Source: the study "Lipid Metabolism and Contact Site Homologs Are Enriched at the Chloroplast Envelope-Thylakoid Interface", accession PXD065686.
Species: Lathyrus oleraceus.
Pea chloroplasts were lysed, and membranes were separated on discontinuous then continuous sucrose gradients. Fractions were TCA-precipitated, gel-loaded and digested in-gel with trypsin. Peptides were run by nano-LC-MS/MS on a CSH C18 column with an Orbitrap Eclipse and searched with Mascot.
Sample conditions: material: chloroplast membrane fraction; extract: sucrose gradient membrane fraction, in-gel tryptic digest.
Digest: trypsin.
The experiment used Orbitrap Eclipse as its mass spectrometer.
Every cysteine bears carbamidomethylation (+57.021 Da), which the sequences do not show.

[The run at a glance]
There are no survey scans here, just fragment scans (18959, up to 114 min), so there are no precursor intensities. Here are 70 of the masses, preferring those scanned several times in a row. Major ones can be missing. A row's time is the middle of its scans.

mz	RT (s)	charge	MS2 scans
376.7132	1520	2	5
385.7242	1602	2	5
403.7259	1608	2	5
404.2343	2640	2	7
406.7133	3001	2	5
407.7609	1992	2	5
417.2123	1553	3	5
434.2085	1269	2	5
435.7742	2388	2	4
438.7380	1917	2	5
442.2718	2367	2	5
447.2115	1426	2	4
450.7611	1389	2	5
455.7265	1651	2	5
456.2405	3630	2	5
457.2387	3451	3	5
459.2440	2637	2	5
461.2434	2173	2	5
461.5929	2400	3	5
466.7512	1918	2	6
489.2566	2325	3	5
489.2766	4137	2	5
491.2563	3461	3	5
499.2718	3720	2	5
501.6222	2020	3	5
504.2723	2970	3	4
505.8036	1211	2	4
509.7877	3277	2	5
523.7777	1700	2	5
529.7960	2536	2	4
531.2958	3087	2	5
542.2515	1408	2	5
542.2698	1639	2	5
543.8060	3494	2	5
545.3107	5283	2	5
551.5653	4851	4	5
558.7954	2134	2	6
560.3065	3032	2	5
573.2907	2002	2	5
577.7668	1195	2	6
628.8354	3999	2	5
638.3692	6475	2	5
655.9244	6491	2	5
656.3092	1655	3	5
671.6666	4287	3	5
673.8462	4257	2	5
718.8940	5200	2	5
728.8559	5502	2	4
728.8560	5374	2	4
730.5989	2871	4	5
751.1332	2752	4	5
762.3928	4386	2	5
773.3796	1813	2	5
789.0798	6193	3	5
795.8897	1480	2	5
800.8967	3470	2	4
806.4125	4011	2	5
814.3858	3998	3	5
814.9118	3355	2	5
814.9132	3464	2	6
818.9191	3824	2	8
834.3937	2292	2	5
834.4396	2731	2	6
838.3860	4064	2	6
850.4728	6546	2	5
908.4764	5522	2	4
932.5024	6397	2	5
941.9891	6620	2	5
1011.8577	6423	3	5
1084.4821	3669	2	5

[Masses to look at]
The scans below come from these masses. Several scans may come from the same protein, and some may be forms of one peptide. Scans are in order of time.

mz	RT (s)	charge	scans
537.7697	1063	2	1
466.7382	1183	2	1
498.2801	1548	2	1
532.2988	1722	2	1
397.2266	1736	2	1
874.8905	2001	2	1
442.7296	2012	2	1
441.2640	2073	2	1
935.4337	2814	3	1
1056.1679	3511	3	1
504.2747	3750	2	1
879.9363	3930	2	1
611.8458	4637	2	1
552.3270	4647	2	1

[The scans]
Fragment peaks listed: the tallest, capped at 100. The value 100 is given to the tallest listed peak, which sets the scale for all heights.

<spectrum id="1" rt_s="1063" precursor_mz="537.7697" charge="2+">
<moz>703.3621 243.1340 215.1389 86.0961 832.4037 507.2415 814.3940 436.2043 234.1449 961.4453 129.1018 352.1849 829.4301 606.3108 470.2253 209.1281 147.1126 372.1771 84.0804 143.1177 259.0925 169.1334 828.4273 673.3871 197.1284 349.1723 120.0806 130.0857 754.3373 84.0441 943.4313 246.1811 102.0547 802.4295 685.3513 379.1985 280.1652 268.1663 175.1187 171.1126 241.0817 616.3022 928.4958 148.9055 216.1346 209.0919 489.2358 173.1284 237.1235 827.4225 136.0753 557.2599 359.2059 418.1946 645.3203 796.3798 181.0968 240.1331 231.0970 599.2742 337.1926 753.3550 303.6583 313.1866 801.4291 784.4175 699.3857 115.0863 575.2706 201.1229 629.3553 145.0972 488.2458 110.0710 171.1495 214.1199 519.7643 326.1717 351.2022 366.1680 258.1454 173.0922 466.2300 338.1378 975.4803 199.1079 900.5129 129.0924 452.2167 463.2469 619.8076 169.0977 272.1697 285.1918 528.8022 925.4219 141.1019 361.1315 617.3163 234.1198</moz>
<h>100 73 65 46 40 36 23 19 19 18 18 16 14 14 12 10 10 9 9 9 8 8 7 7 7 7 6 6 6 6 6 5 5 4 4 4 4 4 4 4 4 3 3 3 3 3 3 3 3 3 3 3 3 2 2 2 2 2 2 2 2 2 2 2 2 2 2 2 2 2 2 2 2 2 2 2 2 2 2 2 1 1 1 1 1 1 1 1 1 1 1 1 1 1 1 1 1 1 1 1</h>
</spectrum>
Identified fragments:
| m/z | ion |
|---|---|
| 147.1126 | y1 |
| 234.1449 | y2 |
| 349.1723 | y3 |
| 436.2043 | y4 |
| 507.2415 | y5 |
| 606.3108 | y6 |
| 303.6583 | y6^2 |
| 703.3621 | y7 |
| 352.1849 | y7^2 |
| 832.4037 | y8 |
| 961.4453 | y9 |
| 243.1340 | b2 |
| 372.1771 | b3 |
| 129.1018 | y1-18 |
| 130.0857 | y1-17 |
| 216.1346 | y2-18 |
| 418.1946 | y4-18 |
| 489.2358 | y5-18 |
| 685.3513 | y7-18 |
| 814.3940 | y8-18 |
| 943.4313 | y9-18 |
| 215.1389 | a2 |
| 143.1177 | int. VA-28 |
| 169.1334 | int. PV-28 |
| 171.1126 | int. VA |
| 197.1284 | int. PV |
| 231.0970 | int. EE-28 |
| 240.1331 | int. VAS-18 |
| 241.0817 | int. EE-18 |
| 258.1454 | int. VAS |
| 259.0925 | int. EE |
| 268.1663 | int. PVA |
| 326.1717 | int. EPV |
| 470.2253 | int. PVASD |
| 557.2599 | int. PVASDS |
| 84.0441 | Imm-E-18 |
| 84.0804 | Imm-K-17 |
| 86.0961 | Imm-L/I |
| 102.0547 | Imm-E |
Sequence: IEEPVASDSK (99%)
Protein: Uncharacterized protein (KIW84_051591, A0A9D4WMH7)

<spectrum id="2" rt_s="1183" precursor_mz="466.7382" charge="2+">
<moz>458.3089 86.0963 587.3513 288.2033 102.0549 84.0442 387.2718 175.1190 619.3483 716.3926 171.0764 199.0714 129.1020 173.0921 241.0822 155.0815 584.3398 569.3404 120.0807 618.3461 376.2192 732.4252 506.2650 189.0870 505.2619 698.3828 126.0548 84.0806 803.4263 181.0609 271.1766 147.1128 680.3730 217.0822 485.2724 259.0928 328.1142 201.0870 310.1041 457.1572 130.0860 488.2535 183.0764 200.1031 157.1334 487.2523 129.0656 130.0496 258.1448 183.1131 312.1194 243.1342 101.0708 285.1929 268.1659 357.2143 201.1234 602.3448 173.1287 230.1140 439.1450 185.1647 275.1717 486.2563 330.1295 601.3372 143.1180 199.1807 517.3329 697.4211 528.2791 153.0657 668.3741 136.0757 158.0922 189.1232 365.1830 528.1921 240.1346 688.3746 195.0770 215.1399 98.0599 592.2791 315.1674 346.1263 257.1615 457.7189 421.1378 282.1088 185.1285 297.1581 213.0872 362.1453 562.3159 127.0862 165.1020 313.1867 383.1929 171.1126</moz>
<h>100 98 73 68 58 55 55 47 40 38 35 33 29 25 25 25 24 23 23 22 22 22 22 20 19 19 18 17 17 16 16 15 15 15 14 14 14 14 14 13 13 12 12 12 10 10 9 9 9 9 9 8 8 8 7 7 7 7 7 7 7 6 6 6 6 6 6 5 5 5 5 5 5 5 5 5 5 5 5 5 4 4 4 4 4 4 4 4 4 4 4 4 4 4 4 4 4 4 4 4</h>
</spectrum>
Identified fragments:
| m/z | ion |
|---|---|
| 175.1190 | y1 |
| 288.2033 | y2 |
| 387.2718 | y3 |
| 458.3089 | y4 |
| 587.3513 | y5 |
| 716.3926 | y6 |
| 803.4263 | y7 |
| 217.0822 | b2 |
| 346.1263 | b3 |
| 158.0922 | y1-17 |
| 271.1766 | y2-17 |
| 569.3404 | y5-18 |
| 698.3828 | y6-18 |
| 199.0714 | b2-18 |
| 328.1142 | b3-18 |
| 457.1572 | b4-18 |
| 528.1921 | b5-18 |
| 102.0549 | a1 |
| 189.0870 | a2 |
| 143.1180 | int. AV-28 |
| 171.1126 | int. AV |
| 173.0921 | int. EA-28 |
| 183.0764 | int. EA-18 |
| 201.0870 | int. EA |
| 241.0822 | int. EE-18 |
| 259.0928 | int. EE |
| 312.1194 | int. EEA-18 |
| 330.1295 | int. EEA |
| 84.0442 | Imm-E-18 |
| 86.0963 | Imm-L/I |
Sequence: ESEEAVLR (99%)
Protein: Glutamate--tRNA ligase, chloroplastic/mitochondrial (KIW84_046215, A0A9D4XNA0)

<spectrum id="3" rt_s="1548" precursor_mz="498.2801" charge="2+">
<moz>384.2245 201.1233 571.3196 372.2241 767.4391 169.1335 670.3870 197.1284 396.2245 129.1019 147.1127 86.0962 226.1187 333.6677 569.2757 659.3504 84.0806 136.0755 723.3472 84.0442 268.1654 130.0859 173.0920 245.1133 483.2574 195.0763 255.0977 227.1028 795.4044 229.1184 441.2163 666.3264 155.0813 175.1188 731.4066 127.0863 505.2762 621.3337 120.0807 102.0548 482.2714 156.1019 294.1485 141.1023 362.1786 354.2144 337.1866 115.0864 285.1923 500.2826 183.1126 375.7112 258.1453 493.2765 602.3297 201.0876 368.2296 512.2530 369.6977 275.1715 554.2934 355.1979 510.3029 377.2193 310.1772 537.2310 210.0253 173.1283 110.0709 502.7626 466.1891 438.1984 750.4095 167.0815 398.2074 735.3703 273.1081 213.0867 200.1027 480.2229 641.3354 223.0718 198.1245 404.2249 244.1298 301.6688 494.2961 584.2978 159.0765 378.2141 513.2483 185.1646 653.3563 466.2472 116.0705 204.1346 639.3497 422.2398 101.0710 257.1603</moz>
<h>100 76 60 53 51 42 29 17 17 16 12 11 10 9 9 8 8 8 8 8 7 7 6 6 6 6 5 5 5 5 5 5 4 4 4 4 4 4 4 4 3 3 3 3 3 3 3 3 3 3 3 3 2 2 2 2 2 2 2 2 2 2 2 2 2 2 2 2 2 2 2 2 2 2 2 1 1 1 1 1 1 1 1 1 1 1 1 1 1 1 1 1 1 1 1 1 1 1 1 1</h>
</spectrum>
Identified fragments:
| m/z | ion |
|---|---|
| 147.1127 | y1 |
| 275.1715 | y2 |
| 372.2241 | y3 |
| 500.2826 | y4 |
| 571.3196 | y5 |
| 670.3870 | y6 |
| 767.4391 | y7 |
| 384.2245 | y7^2 |
| 229.1184 | b2 |
| 129.1019 | y1-18 |
| 130.0859 | y1-17 |
| 257.1603 | y2-18 |
| 258.1453 | y2-17 |
| 354.2144 | y3-18 |
| 355.1979 | y3-17 |
| 482.2714 | y4-18 |
| 483.2574 | y4-17 |
| 554.2934 | y5-17 |
| 653.3563 | y6-17 |
| 750.4095 | y7-17 |
| 375.7112 | y7-17^2 |
| 201.1233 | a2 |
| 169.1335 | int. PV-28 |
| 197.1284 | int. PV |
| 198.1245 | int. QP-28 |
| 200.1027 | int. AQ |
| 226.1187 | int. QP |
| 268.1654 | int. PVA |
| 396.2245 | int. PVAQ |
| 493.2765 | int. PVAQP |
| 621.3337 | int. PVAQPQ |
| 84.0442 | Imm-Q-17 |
| 84.0806 | Imm-K-17 |
| 86.0962 | Imm-L/I |
| 101.0710 | Imm-Q |
Sequence: DIPVAQPQK (99%)
Protein: Vacuolar protein sorting-associated protein 13 VPS13 adaptor binding domain-containing protein (KIW84_042736, A0A9D4XGB1)

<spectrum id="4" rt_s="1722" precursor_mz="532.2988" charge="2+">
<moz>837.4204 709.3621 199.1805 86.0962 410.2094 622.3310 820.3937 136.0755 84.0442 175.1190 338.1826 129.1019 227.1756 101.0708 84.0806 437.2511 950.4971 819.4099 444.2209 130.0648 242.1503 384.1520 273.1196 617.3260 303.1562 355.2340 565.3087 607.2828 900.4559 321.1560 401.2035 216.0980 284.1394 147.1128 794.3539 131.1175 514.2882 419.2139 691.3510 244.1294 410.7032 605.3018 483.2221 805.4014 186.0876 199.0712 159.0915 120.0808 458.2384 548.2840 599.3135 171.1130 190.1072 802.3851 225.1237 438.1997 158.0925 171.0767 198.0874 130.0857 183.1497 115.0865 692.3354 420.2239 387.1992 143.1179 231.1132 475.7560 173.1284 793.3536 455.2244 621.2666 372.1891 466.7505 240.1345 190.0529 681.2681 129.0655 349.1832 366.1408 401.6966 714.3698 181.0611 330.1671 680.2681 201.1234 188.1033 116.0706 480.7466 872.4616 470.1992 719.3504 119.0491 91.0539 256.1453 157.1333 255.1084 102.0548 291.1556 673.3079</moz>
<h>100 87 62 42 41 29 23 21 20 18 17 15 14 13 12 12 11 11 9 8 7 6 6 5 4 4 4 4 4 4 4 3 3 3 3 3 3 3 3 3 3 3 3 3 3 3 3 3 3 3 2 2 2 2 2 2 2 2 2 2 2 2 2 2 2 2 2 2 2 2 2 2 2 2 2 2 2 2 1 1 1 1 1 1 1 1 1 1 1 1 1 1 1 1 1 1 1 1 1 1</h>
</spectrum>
Identified fragments:
| m/z | ion |
|---|---|
| 175.1190 | y1 |
| 338.1826 | y2 |
| 437.2511 | y3 |
| 565.3087 | y4 |
| 622.3310 | y5 |
| 709.3621 | y6 |
| 837.4204 | y7 |
| 419.2139 | y7^2 |
| 950.4971 | y8 |
| 475.7560 | y8^2 |
| 227.1756 | b2 |
| 355.2340 | b3 |
| 158.0925 | y1-17 |
| 321.1560 | y2-17 |
| 420.2239 | y3-17 |
| 548.2840 | y4-17 |
| 605.3018 | y5-17 |
| 303.1562 | y5-17^2 |
| 691.3510 | y6-18 |
| 692.3354 | y6-17 |
| 819.4099 | y7-18 |
| 820.3937 | y7-17 |
| 410.2094 | y7-18^2 |
| 410.7032 | y7-17^2 |
| 466.7505 | y8-18^2 |
| 199.1805 | a2 |
| 186.0876 | int. GQ |
| 188.1033 | int. QS-28 |
| 198.0874 | int. QS-18 |
| 216.0980 | int. QS |
| 242.1503 | int. LQ |
| 255.1084 | int. QSG-18 |
| 273.1196 | int. QSG |
| 372.1891 | int. SGQV |
| 84.0442 | Imm-Q-17 |
| 86.0962 | Imm-L/I |
| 101.0708 | Imm-Q |
| 136.0755 | Imm-Y |
Sequence: LLQSGQVYR (99%)
Protein: Glutamate--tRNA ligase, chloroplastic/mitochondrial (KIW84_046215, A0A9D4XNA0)

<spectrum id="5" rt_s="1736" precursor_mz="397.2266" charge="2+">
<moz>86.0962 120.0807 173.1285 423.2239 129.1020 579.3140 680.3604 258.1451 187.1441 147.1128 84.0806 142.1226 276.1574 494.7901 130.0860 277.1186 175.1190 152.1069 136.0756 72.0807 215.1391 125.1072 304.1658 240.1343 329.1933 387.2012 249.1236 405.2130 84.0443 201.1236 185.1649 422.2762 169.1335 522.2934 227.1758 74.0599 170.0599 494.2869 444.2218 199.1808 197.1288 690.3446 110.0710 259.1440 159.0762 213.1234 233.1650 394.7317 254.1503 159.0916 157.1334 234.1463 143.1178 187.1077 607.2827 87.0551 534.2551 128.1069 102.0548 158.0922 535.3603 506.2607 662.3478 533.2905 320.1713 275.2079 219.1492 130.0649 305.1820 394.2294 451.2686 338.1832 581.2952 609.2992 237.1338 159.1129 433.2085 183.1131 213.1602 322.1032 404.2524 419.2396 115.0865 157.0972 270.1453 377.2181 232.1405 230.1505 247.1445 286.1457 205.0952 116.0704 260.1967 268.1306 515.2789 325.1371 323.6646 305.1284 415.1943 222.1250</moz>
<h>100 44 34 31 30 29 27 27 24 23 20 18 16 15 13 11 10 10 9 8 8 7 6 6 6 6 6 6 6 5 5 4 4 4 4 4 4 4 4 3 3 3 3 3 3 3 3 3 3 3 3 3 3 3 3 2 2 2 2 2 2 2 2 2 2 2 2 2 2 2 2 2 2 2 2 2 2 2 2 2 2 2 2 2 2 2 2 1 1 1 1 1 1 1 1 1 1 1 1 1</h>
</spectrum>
Identified fragments:
| m/z | ion |
|---|---|
| 147.1128 | y1 |
| 276.1574 | y2 |
| 423.2239 | y3 |
| 522.2934 | y4 |
| 579.3140 | y5 |
| 680.3604 | y6 |
| 215.1391 | b2 |
| 129.1020 | y1-18 |
| 130.0860 | y1-17 |
| 258.1451 | y2-18 |
| 405.2130 | y3-18 |
| 662.3478 | y6-18 |
| 197.1288 | b2-18 |
| 254.1503 | b3-18 |
| 187.1441 | a2 |
| 157.0972 | int. GV |
| 159.0762 | int. TG |
| 219.1492 | int. VF-28 |
| 247.1445 | int. VF |
| 249.1236 | int. FE-28 |
| 277.1186 | int. FE |
| 304.1658 | int. GVF |
| 433.2085 | int. GVFE |
| 72.0807 | Imm-V |
| 74.0599 | Imm-T |
| 84.0443 | Imm-E-18 |
| 84.0806 | Imm-K-17 |
| 86.0962 | Imm-L/I |
| 102.0548 | Imm-E |
| 120.0807 | Imm-F |
Sequence: LTGVFEK (95%)
Protein: Vacuolar protein sorting-associated protein 13 VPS13 adaptor binding domain-containing protein (KIW84_042736, A0A9D4XGB1)

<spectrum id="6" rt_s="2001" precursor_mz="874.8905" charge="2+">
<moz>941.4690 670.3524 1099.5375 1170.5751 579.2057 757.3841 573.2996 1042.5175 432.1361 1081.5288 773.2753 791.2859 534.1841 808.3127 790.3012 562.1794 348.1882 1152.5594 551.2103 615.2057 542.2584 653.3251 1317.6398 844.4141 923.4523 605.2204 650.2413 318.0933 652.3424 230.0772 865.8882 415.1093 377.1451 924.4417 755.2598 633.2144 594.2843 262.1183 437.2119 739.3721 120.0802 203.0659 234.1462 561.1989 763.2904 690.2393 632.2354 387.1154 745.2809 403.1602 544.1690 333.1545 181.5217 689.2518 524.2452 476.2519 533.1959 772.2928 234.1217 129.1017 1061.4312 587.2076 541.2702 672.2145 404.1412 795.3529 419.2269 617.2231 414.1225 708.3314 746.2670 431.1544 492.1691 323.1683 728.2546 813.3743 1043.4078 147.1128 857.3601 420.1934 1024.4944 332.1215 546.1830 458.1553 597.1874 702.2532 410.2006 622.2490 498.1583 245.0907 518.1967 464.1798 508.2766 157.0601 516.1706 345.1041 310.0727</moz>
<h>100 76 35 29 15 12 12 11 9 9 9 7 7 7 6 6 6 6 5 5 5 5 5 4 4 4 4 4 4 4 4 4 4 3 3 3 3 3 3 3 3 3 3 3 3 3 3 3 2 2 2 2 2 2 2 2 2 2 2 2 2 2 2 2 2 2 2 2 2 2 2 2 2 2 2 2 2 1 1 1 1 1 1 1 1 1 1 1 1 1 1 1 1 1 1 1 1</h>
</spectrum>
Identified fragments:
| m/z | ion |
|---|---|
| 147.1128 | y1 |
| 234.1462 | y2 |
| 348.1882 | y3 |
| 419.2269 | y4 |
| 573.2996 | y6 |
| 670.3524 | y7 |
| 757.3841 | y8 |
| 844.4141 | y9 |
| 941.4690 | y10 |
| 1042.5175 | y11 |
| 1099.5375 | y12 |
| 1170.5751 | y13 |
| 1317.6398 | y14 |
| 203.0659 | b2 |
| 318.0933 | b3 |
| 432.1361 | b4 |
| 579.2057 | b5 |
| 650.2413 | b6 |
| 808.3127 | b8 |
| 129.1017 | y1-18 |
| 652.3424 | y7-18 |
| 653.3251 | y7-17 |
| 739.3721 | y8-18 |
| 923.4523 | y10-18 |
| 924.4417 | y10-17 |
| 1081.5288 | y12-18 |
| 541.2702 | y12-18^2 |
| 1152.5594 | y13-18 |
| 414.1225 | b4-18 |
| 415.1093 | b4-17 |
| 561.1989 | b5-18 |
| 562.1794 | b5-17 |
| 632.2354 | b6-18 |
| 633.2144 | b6-17 |
| 689.2518 | b7-18 |
| 690.2393 | b7-17 |
| 790.3012 | b8-18 |
| 791.2859 | b8-17 |
| 404.1412 | a4 |
| 551.2103 | a5 |
| 622.2490 | a6 |
| 865.8882 | p-18^2 |
| 230.0772 | int. DN |
| 234.1217 | int. NF-28 |
| 262.1183 | int. NF |
| 333.1545 | int. NFA |
| 345.1041 | int. DDN |
| 377.1451 | int. DNF |
| 437.2119 | int. PPGAN |
| 492.1691 | int. DDNF |
| 524.2452 | int. PPGANS |
| 120.0802 | Imm-F |
Sequence: SDDNFAGTPSSPPGANSK (99%)
Protein: Uncharacterized protein (KIW84_051591, A0A9D4WMH7)

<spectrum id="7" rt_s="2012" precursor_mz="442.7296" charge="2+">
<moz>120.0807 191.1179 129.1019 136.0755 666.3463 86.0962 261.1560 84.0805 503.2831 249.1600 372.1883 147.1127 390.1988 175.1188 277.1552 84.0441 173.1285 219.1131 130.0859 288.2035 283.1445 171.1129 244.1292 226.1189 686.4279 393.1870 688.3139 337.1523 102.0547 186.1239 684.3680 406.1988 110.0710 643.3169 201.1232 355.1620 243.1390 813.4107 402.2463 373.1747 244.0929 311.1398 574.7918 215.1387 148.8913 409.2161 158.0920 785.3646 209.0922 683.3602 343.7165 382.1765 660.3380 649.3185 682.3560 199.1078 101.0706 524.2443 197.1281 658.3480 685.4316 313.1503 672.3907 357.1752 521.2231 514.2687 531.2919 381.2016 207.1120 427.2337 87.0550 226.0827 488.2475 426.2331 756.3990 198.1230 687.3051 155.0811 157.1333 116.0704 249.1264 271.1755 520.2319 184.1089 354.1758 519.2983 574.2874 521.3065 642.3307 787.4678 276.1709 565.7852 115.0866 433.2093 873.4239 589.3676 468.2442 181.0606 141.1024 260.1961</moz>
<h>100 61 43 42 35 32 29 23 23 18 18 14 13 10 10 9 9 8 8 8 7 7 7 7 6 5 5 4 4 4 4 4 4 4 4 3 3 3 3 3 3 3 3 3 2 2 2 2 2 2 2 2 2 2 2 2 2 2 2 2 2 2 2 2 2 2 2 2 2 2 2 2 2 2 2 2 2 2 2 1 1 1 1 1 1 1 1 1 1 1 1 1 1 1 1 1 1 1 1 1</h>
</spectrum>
Identified fragments:
| m/z | ion |
|---|---|
| 147.1127 | y1 |
| 261.1560 | y2 |
| 390.1988 | y3 |
| 503.2831 | y4 |
| 666.3463 | y5 |
| 813.4107 | y6 |
| 219.1131 | b2 |
| 382.1765 | b3 |
| 129.1019 | y1-18 |
| 130.0859 | y1-17 |
| 244.1292 | y2-17 |
| 372.1883 | y3-18 |
| 373.1747 | y3-17 |
| 243.1390 | y4-18^2 |
| 649.3185 | y5-17 |
| 191.1179 | a2 |
| 226.0827 | int. EN-18 |
| 244.0929 | int. EN |
| 249.1600 | int. YL-28 |
| 277.1552 | int. YL |
| 283.1445 | int. FY-28 |
| 311.1398 | int. FY |
| 357.1752 | int. LEN |
| 406.1988 | int. YLE |
| 84.0441 | Imm-E-18 |
| 84.0805 | Imm-K-17 |
| 86.0962 | Imm-L/I |
| 87.0550 | Imm-N |
| 102.0547 | Imm-E |
| 120.0807 | Imm-F |
| 136.0755 | Imm-Y |
Sequence: AFYLENK (99%)
Protein: Vacuolar protein sorting-associated protein 13 VPS13 adaptor binding domain-containing protein (KIW84_042736, A0A9D4XGB1)

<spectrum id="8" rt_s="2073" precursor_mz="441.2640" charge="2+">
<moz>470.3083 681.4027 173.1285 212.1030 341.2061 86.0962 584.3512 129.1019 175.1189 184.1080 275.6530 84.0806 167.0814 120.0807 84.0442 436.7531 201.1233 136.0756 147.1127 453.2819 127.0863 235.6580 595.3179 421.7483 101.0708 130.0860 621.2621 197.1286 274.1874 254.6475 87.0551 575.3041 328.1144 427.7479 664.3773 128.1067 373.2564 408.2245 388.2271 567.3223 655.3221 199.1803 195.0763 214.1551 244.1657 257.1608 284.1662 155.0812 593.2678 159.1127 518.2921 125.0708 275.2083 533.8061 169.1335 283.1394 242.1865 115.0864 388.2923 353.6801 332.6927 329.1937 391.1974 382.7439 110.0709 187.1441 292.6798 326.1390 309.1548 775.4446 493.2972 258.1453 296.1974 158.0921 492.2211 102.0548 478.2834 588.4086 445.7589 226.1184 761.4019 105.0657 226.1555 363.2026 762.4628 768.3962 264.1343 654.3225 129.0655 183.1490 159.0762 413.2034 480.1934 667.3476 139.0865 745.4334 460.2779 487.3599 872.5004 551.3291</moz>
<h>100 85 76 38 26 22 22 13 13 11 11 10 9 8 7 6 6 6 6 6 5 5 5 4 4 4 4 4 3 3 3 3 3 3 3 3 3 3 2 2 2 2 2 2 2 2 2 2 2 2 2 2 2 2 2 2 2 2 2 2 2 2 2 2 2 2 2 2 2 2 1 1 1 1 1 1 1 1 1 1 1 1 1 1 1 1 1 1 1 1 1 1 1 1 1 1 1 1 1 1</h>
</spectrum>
Identified fragments:
| m/z | ion |
|---|---|
| 175.1189 | y1 |
| 274.1874 | y2 |
| 373.2564 | y3 |
| 470.3083 | y4 |
| 235.6580 | y4^2 |
| 584.3512 | y5 |
| 292.6798 | y5^2 |
| 681.4027 | y6 |
| 341.2061 | y6^2 |
| 201.1233 | b2 |
| 158.0921 | y1-17 |
| 257.1608 | y2-17 |
| 453.2819 | y4-17 |
| 567.3223 | y5-17 |
| 284.1662 | y5-17^2 |
| 664.3773 | y6-17 |
| 332.6927 | y6-17^2 |
| 173.1285 | a2 |
| 169.1335 | int. PV-28 |
| 184.1080 | int. PN-28 |
| 197.1286 | int. PV |
| 212.1030 | int. PN |
| 296.1974 | int. PVV |
| 309.1548 | int. PNP |
| 408.2245 | int. PNPV |
| 86.0962 | Imm-L/I |
| 87.0551 | Imm-N |
Sequence: SIPNPVVR (99%)
Protein: Vacuolar protein sorting-associated protein 13 VPS13 adaptor binding domain-containing protein (KIW84_042736, A0A9D4XGB1)

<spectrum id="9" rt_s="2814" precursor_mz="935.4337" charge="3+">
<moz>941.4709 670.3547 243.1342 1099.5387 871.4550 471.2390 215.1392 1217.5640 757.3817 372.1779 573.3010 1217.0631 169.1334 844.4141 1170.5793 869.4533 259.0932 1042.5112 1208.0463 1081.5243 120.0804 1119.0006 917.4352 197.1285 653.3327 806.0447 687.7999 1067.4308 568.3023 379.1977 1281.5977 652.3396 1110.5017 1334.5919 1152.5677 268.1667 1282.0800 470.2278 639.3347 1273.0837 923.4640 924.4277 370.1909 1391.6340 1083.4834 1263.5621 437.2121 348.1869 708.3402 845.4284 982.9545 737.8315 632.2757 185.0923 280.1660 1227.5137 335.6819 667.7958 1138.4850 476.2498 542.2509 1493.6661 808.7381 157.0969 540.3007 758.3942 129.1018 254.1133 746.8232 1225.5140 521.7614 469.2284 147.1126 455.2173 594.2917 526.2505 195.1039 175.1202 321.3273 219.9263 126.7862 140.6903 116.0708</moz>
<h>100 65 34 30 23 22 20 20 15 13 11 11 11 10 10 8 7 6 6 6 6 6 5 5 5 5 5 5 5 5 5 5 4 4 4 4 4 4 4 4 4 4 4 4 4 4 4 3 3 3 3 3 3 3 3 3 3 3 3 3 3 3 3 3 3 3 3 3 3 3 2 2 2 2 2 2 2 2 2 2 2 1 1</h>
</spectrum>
Against scan 6, this peptide measures about 1055.51 Da heavier. Shared peaks include that scan's y6, y7, y8, y9, y10, y11, y12 and y13.
Identified fragments:
| m/z | ion |
|---|---|
| 147.1126 | y1 |
| 348.1869 | y3 |
| 476.2498 | y5 |
| 573.3010 | y6 |
| 670.3547 | y7 |
| 335.6819 | y7^2 |
| 757.3817 | y8 |
| 379.1977 | y8^2 |
| 844.4141 | y9 |
| 941.4709 | y10 |
| 471.2390 | y10^2 |
| 1042.5112 | y11 |
| 521.7614 | y11^2 |
| 1099.5387 | y12 |
| 1170.5793 | y13 |
| 1083.4834 | y22^2 |
| 1119.0006 | y23^2 |
| 1217.0631 | y25^2 |
| 1281.5977 | y26^2 |
| 243.1342 | b2 |
| 372.1779 | b3 |
| 469.2284 | b4 |
| 568.3023 | b5 |
| 639.3347 | b6 |
| 129.1018 | y1-18 |
| 652.3396 | y7-18 |
| 653.3327 | y7-17 |
| 370.1909 | y8-18^2 |
| 923.4640 | y10-18 |
| 924.4277 | y10-17 |
| 1081.5243 | y12-18 |
| 1152.5677 | y13-18 |
| 1110.5017 | y23-17^2 |
| 1208.0463 | y25-18^2 |
| 1273.0837 | y26-17^2 |
| 215.1392 | a2 |
| 540.3007 | a5 |
| 157.0969 | int. PS-28 |
| 169.1334 | int. PV-28 |
| 185.0923 | int. PS |
| 197.1285 | int. PV |
| 259.0932 | int. EE |
| 268.1667 | int. PVA |
| 437.2121 | int. PPGAN |
| 455.2173 | int. EEPV |
| 470.2278 | int. PVASD |
| 120.0804 | Imm-F |
| 1217.5640 | y25^2 13C |
Sequence: IEEPVASDSKSDDNFAGTPSSPPGANSK (99%)
Protein: Uncharacterized protein (KIW84_051591, A0A9D4WMH7)

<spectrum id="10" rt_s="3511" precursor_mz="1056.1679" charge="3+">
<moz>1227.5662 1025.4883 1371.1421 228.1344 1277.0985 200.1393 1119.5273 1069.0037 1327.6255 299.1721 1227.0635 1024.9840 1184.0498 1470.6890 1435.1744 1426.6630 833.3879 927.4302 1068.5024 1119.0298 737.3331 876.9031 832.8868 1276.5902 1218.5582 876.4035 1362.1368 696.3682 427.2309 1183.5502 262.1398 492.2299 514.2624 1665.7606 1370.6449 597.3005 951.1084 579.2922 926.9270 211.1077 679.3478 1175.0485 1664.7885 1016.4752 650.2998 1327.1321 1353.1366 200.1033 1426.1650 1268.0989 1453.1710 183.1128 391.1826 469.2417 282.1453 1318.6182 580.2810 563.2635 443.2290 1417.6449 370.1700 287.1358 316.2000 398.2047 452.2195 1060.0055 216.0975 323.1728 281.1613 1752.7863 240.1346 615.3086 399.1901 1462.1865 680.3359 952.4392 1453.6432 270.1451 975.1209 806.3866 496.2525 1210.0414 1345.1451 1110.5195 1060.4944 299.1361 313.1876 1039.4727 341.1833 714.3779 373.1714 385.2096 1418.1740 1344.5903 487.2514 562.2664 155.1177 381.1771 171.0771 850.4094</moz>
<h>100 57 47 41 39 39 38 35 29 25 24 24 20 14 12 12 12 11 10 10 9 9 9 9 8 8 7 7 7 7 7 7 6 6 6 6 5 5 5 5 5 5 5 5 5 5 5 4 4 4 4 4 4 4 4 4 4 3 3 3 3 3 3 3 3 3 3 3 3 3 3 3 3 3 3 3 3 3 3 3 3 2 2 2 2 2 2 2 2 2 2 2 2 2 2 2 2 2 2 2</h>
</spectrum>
Identified fragments:
| m/z | ion |
|---|---|
| 262.1398 | y2 |
| 391.1826 | y3 |
| 492.2299 | y4 |
| 563.2635 | y5 |
| 650.2998 | y6 |
| 737.3331 | y7 |
| 850.4094 | y8 |
| 832.8868 | y15^2 |
| 876.4035 | y16^2 |
| 926.9270 | y17^2 |
| 1024.9840 | y19^2 |
| 1068.5024 | y20^2 |
| 1119.0298 | y21^2 |
| 1183.5502 | y22^2 |
| 1227.0635 | y23^2 |
| 1276.5902 | y24^2 |
| 1327.1321 | y25^2 |
| 1370.6449 | y26^2 |
| 228.1344 | b2 |
| 299.1721 | b3 |
| 427.2309 | b4 |
| 514.2624 | b5 |
| 615.3086 | b6 |
| 714.3779 | b7 |
| 1453.1710 | b28^2 |
| 373.1714 | y3-18 |
| 833.3879 | y8-17 |
| 1016.4752 | y19-17^2 |
| 1110.5195 | y21-17^2 |
| 1175.0485 | y22-17^2 |
| 1218.5582 | y23-17^2 |
| 1268.0989 | y24-17^2 |
| 1318.6182 | y25-17^2 |
| 1362.1368 | y26-17^2 |
| 1426.1650 | y27-17^2 |
| 211.1077 | b2-17 |
| 281.1613 | b3-18 |
| 282.1453 | b3-17 |
| 496.2525 | b5-18 |
| 597.3005 | b6-18 |
| 696.3682 | b7-18 |
| 200.1393 | a2 |
| 287.1358 | int. AQS |
| 313.1876 | int. LAQ |
| 385.2096 | int. TSPV |
| 876.9031 | y16^2 13C |
| 927.4302 | y17^2 13C |
| 1025.4883 | y19^2 13C |
| 1426.6630 | y27-17^2 13C |
Sequence: NLAQSTVSETSPVTSPESSREEISSATEDK (99%)
Protein: Uncharacterized protein (KIW84_051591, A0A9D4WMH7)

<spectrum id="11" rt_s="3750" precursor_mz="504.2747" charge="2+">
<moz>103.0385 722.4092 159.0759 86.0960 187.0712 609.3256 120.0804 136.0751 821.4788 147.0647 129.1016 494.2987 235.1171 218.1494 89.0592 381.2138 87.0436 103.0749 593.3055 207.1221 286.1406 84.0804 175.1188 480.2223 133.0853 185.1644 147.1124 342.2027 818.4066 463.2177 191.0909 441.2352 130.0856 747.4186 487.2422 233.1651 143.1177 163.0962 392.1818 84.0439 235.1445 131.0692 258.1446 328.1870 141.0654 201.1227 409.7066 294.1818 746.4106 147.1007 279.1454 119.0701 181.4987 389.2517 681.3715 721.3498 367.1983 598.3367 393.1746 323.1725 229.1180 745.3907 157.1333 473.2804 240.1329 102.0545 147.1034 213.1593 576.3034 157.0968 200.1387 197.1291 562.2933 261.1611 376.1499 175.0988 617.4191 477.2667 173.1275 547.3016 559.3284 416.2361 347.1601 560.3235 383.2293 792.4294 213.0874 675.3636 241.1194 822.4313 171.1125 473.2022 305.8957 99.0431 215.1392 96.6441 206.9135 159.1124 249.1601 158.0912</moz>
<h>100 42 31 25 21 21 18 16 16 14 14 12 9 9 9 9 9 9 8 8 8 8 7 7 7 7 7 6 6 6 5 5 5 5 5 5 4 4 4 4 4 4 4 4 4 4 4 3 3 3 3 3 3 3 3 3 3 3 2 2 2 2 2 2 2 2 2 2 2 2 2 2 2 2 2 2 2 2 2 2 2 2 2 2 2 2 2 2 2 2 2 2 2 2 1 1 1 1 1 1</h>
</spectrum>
Identified fragments:
| m/z | ion |
|---|---|
| 147.1124 | y1 |
| 218.1494 | y2 |
| 381.2138 | y3 |
| 494.2987 | y4 |
| 609.3256 | y5 |
| 722.4092 | y6 |
| 821.4788 | y7 |
| 187.0712 | b2 |
| 286.1406 | b3 |
| 129.1016 | y1-18 |
| 130.0856 | y1-17 |
| 200.1387 | y2-18 |
| 201.1227 | y2-17 |
| 477.2667 | y4-17 |
| 159.0759 | a2 |
| 258.1446 | a3 |
| 328.1870 | int. VLD |
| 342.2027 | int. LDL |
| 392.1818 | int. DLY |
| 463.2177 | int. DLYA |
| 84.0804 | Imm-K-17 |
| 86.0960 | Imm-L/I |
| 136.0751 | Imm-Y |
Sequence: DAVLDLYAK (99%)
Protein: Vacuolar protein sorting-associated protein 13 VPS13 adaptor binding domain-containing protein (KIW84_042736, A0A9D4XGB1)

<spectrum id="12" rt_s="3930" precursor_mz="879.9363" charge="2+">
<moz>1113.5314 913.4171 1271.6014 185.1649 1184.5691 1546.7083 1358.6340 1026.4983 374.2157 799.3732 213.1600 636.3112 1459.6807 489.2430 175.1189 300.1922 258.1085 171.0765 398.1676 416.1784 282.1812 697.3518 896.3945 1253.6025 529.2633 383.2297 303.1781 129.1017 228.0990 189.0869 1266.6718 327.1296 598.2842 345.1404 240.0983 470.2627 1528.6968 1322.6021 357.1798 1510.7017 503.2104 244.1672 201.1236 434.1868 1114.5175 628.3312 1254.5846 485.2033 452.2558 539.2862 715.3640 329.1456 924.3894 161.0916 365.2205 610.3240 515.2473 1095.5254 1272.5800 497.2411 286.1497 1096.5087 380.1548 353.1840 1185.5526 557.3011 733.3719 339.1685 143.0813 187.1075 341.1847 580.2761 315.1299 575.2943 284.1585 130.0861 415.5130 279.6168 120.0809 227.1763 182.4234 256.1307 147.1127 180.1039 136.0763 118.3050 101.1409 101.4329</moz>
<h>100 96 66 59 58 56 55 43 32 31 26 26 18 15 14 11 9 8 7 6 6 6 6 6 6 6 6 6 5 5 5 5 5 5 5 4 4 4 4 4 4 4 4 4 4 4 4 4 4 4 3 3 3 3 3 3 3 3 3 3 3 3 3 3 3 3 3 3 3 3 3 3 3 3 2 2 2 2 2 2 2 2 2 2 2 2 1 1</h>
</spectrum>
Identified fragments:
| m/z | ion |
|---|---|
| 175.1189 | y1 |
| 303.1781 | y2 |
| 374.2157 | y3 |
| 489.2430 | y4 |
| 636.3112 | y5 |
| 799.3732 | y6 |
| 913.4171 | y7 |
| 1026.4983 | y8 |
| 1113.5314 | y9 |
| 1184.5691 | y10 |
| 1271.6014 | y11 |
| 1358.6340 | y12 |
| 1459.6807 | y13 |
| 1546.7083 | y14 |
| 213.1600 | b2 |
| 300.1922 | b3 |
| 733.3719 | b8 |
| 286.1497 | y2-17 |
| 896.3945 | y7-17 |
| 1095.5254 | y9-18 |
| 1096.5087 | y9-17 |
| 1254.5846 | y11-17 |
| 1528.6968 | y14-18 |
| 282.1812 | b3-18 |
| 383.2297 | b4-18 |
| 470.2627 | b5-18 |
| 628.3312 | b7-18 |
| 715.3640 | b8-18 |
| 1253.6025 | b12-17 |
| 185.1649 | a2 |
| 161.0916 | int. ST-28 |
| 171.0765 | int. ST-18 |
| 189.0869 | int. ST |
| 201.1236 | int. IS |
| 315.1299 | int. DAQ |
| 120.0809 | Imm-F |
| 136.0763 | Imm-Y |
Sequence: VISTSSASINYFDAQR (99%)
Protein: Vacuolar protein sorting-associated protein 13 VPS13 adaptor binding domain-containing protein (KIW84_042736, A0A9D4XGB1)

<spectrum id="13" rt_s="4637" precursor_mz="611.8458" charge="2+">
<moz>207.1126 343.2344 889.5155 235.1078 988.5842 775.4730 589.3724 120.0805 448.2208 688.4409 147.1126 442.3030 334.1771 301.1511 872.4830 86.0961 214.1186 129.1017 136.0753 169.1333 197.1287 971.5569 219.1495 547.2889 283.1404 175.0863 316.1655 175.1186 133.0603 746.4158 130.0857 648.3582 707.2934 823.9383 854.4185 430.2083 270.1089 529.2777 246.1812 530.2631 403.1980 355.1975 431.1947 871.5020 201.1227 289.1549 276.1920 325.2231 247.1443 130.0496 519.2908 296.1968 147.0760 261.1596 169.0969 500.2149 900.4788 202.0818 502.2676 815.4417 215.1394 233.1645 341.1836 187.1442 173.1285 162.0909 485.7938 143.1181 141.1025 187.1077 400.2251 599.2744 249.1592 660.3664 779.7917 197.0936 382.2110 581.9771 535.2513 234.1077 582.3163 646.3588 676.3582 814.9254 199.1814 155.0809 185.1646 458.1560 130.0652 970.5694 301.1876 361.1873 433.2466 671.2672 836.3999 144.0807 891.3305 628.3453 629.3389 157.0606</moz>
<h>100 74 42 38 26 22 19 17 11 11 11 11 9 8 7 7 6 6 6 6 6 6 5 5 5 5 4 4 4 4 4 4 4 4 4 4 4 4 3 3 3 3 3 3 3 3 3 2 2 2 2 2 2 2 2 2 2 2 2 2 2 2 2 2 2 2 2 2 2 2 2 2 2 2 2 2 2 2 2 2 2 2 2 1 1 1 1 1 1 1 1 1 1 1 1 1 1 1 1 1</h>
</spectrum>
Identified fragments:
| m/z | ion |
|---|---|
| 147.1126 | y1 |
| 246.1812 | y2 |
| 343.2344 | y3 |
| 442.3030 | y4 |
| 589.3724 | y5 |
| 688.4409 | y6 |
| 775.4730 | y7 |
| 889.5155 | y8 |
| 988.5842 | y9 |
| 235.1078 | b2 |
| 334.1771 | b3 |
| 448.2208 | b4 |
| 535.2513 | b5 |
| 129.1017 | y1-18 |
| 130.0857 | y1-17 |
| 325.2231 | y3-18 |
| 871.5020 | y8-18 |
| 872.4830 | y8-17 |
| 970.5694 | y9-18 |
| 971.5569 | y9-17 |
| 485.7938 | y9-18^2 |
| 316.1655 | b3-18 |
| 430.2083 | b4-18 |
| 431.1947 | b4-17 |
| 207.1126 | a2 |
| 169.0969 | int. SV-18 |
| 169.1333 | int. VP-28 |
| 187.1077 | int. SV |
| 197.1287 | int. VP |
| 202.0818 | int. NS |
| 214.1186 | int. VN |
| 219.1495 | int. FV-28 |
| 247.1443 | int. FV |
| 283.1404 | int. VNS-18 |
| 296.1968 | int. VPV |
| 301.1511 | int. VNS |
| 361.1873 | int. FVN |
| 433.2466 | int. SVFV |
| 120.0805 | Imm-F |
Sequence: SFVNSVFVPVK (99%)
Protein: Vacuolar protein sorting-associated protein 13 VPS13 adaptor binding domain-containing protein (KIW84_042736, A0A9D4XGB1)

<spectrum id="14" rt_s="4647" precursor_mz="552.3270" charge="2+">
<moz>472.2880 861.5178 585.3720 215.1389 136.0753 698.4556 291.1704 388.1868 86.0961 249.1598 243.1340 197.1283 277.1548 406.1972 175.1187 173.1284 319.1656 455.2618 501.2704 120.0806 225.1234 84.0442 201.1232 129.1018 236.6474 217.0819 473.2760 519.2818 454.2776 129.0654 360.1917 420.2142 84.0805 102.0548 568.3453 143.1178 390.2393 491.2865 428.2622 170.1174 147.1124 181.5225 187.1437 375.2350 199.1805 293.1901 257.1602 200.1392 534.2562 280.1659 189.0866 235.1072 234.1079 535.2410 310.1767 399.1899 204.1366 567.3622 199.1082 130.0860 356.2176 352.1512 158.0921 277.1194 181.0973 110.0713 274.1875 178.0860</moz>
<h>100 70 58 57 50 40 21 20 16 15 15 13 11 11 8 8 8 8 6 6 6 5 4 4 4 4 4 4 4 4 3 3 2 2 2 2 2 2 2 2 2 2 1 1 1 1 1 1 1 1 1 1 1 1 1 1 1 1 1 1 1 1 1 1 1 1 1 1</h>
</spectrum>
Identified fragments:
| m/z | ion |
|---|---|
| 175.1187 | y1 |
| 274.1875 | y2 |
| 375.2350 | y3 |
| 472.2880 | y4 |
| 236.6474 | y4^2 |
| 585.3720 | y5 |
| 293.1901 | y5^2 |
| 698.4556 | y6 |
| 861.5178 | y7 |
| 243.1340 | b2 |
| 406.1972 | b3 |
| 519.2818 | b4 |
| 158.0921 | y1-17 |
| 257.1602 | y2-17 |
| 454.2776 | y4-18 |
| 455.2618 | y4-17 |
| 567.3622 | y5-18 |
| 568.3453 | y5-17 |
| 225.1234 | b2-18 |
| 388.1868 | b3-18 |
| 501.2704 | b4-18 |
| 102.0548 | a1 |
| 215.1389 | a2 |
| 491.2865 | a4 |
| 173.1284 | int. TV-28 |
| 181.0973 | int. PT-18 |
| 199.1082 | int. PT |
| 201.1232 | int. TV |
| 249.1598 | int. IY-28 |
| 277.1548 | int. IY |
| 390.2393 | int. IYL |
| 84.0442 | Imm-E-18 |
| 86.0961 | Imm-L/I |
| 136.0753 | Imm-Y |
Sequence: EIYLLPTVR (99%)
Protein: Vacuolar protein sorting-associated protein 13 VPS13 adaptor binding domain-containing protein (KIW84_042736, A0A9D4XGB1)

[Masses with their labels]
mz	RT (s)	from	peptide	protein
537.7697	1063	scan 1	IEEPVASDSK	Uncharacterized protein (A0A9D4WMH7)
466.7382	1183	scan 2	ESEEAVLR	Glutamate--tRNA ligase, chloroplastic/mitochondrial (A0A9D4XNA0)
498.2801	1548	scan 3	DIPVAQPQK	Vacuolar protein sorting-associated protein 13 VPS13 adaptor binding domain-containing protein (A0A9D4XGB1)
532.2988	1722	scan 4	LLQSGQVYR	Glutamate--tRNA ligase, chloroplastic/mitochondrial (A0A9D4XNA0)
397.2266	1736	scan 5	LTGVFEK	Vacuolar protein sorting-associated protein 13 VPS13 adaptor binding domain-containing protein (A0A9D4XGB1)
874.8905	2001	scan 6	SDDNFAGTPSSPPGANSK	Uncharacterized protein (A0A9D4WMH7)
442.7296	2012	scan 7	AFYLENK	Vacuolar protein sorting-associated protein 13 VPS13 adaptor binding domain-containing protein (A0A9D4XGB1)
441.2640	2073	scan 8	SIPNPVVR	Vacuolar protein sorting-associated protein 13 VPS13 adaptor binding domain-containing protein (A0A9D4XGB1)
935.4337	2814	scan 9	IEEPVASDSKSDDNFAGTPSSPPGANSK	Uncharacterized protein (A0A9D4WMH7)
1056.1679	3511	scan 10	NLAQSTVSETSPVTSPESSREEISSATEDK	Uncharacterized protein (A0A9D4WMH7)
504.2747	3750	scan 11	DAVLDLYAK	Vacuolar protein sorting-associated protein 13 VPS13 adaptor binding domain-containing protein (A0A9D4XGB1)
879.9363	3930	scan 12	VISTSSASINYFDAQR	Vacuolar protein sorting-associated protein 13 VPS13 adaptor binding domain-containing protein (A0A9D4XGB1)
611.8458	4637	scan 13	SFVNSVFVPVK	Vacuolar protein sorting-associated protein 13 VPS13 adaptor binding domain-containing protein (A0A9D4XGB1)
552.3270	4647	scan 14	EIYLLPTVR	Vacuolar protein sorting-associated protein 13 VPS13 adaptor binding domain-containing protein (A0A9D4XGB1)

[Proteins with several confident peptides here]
- Scans 1, 6, 9 and 10: 4 peptides of Uncharacterized protein (KIW84_051591, A0A9D4WMH7). These scans cover residues 531-558 and 590-619 of its 687 residues.
- Scans 2 and 4: 2 peptides of Glutamate--tRNA ligase, chloroplastic/mitochondrial (KIW84_046215, A0A9D4XNA0). These scans cover residues 102-109 and 147-155 of its 565 residues.
- Scans 3, 5, 7, 8, 11, 12, 13 and 14: 8 peptides of Vacuolar protein sorting-associated protein 13 VPS13 adaptor binding domain-containing protein (KIW84_042736, A0A9D4XGB1). These scans cover residues 248-258, 1630-1636, 1750-1765, 2056-2062, 2107-2115, 2134-2142, 2639-2647 and 3180-3187 of its 3204 residues.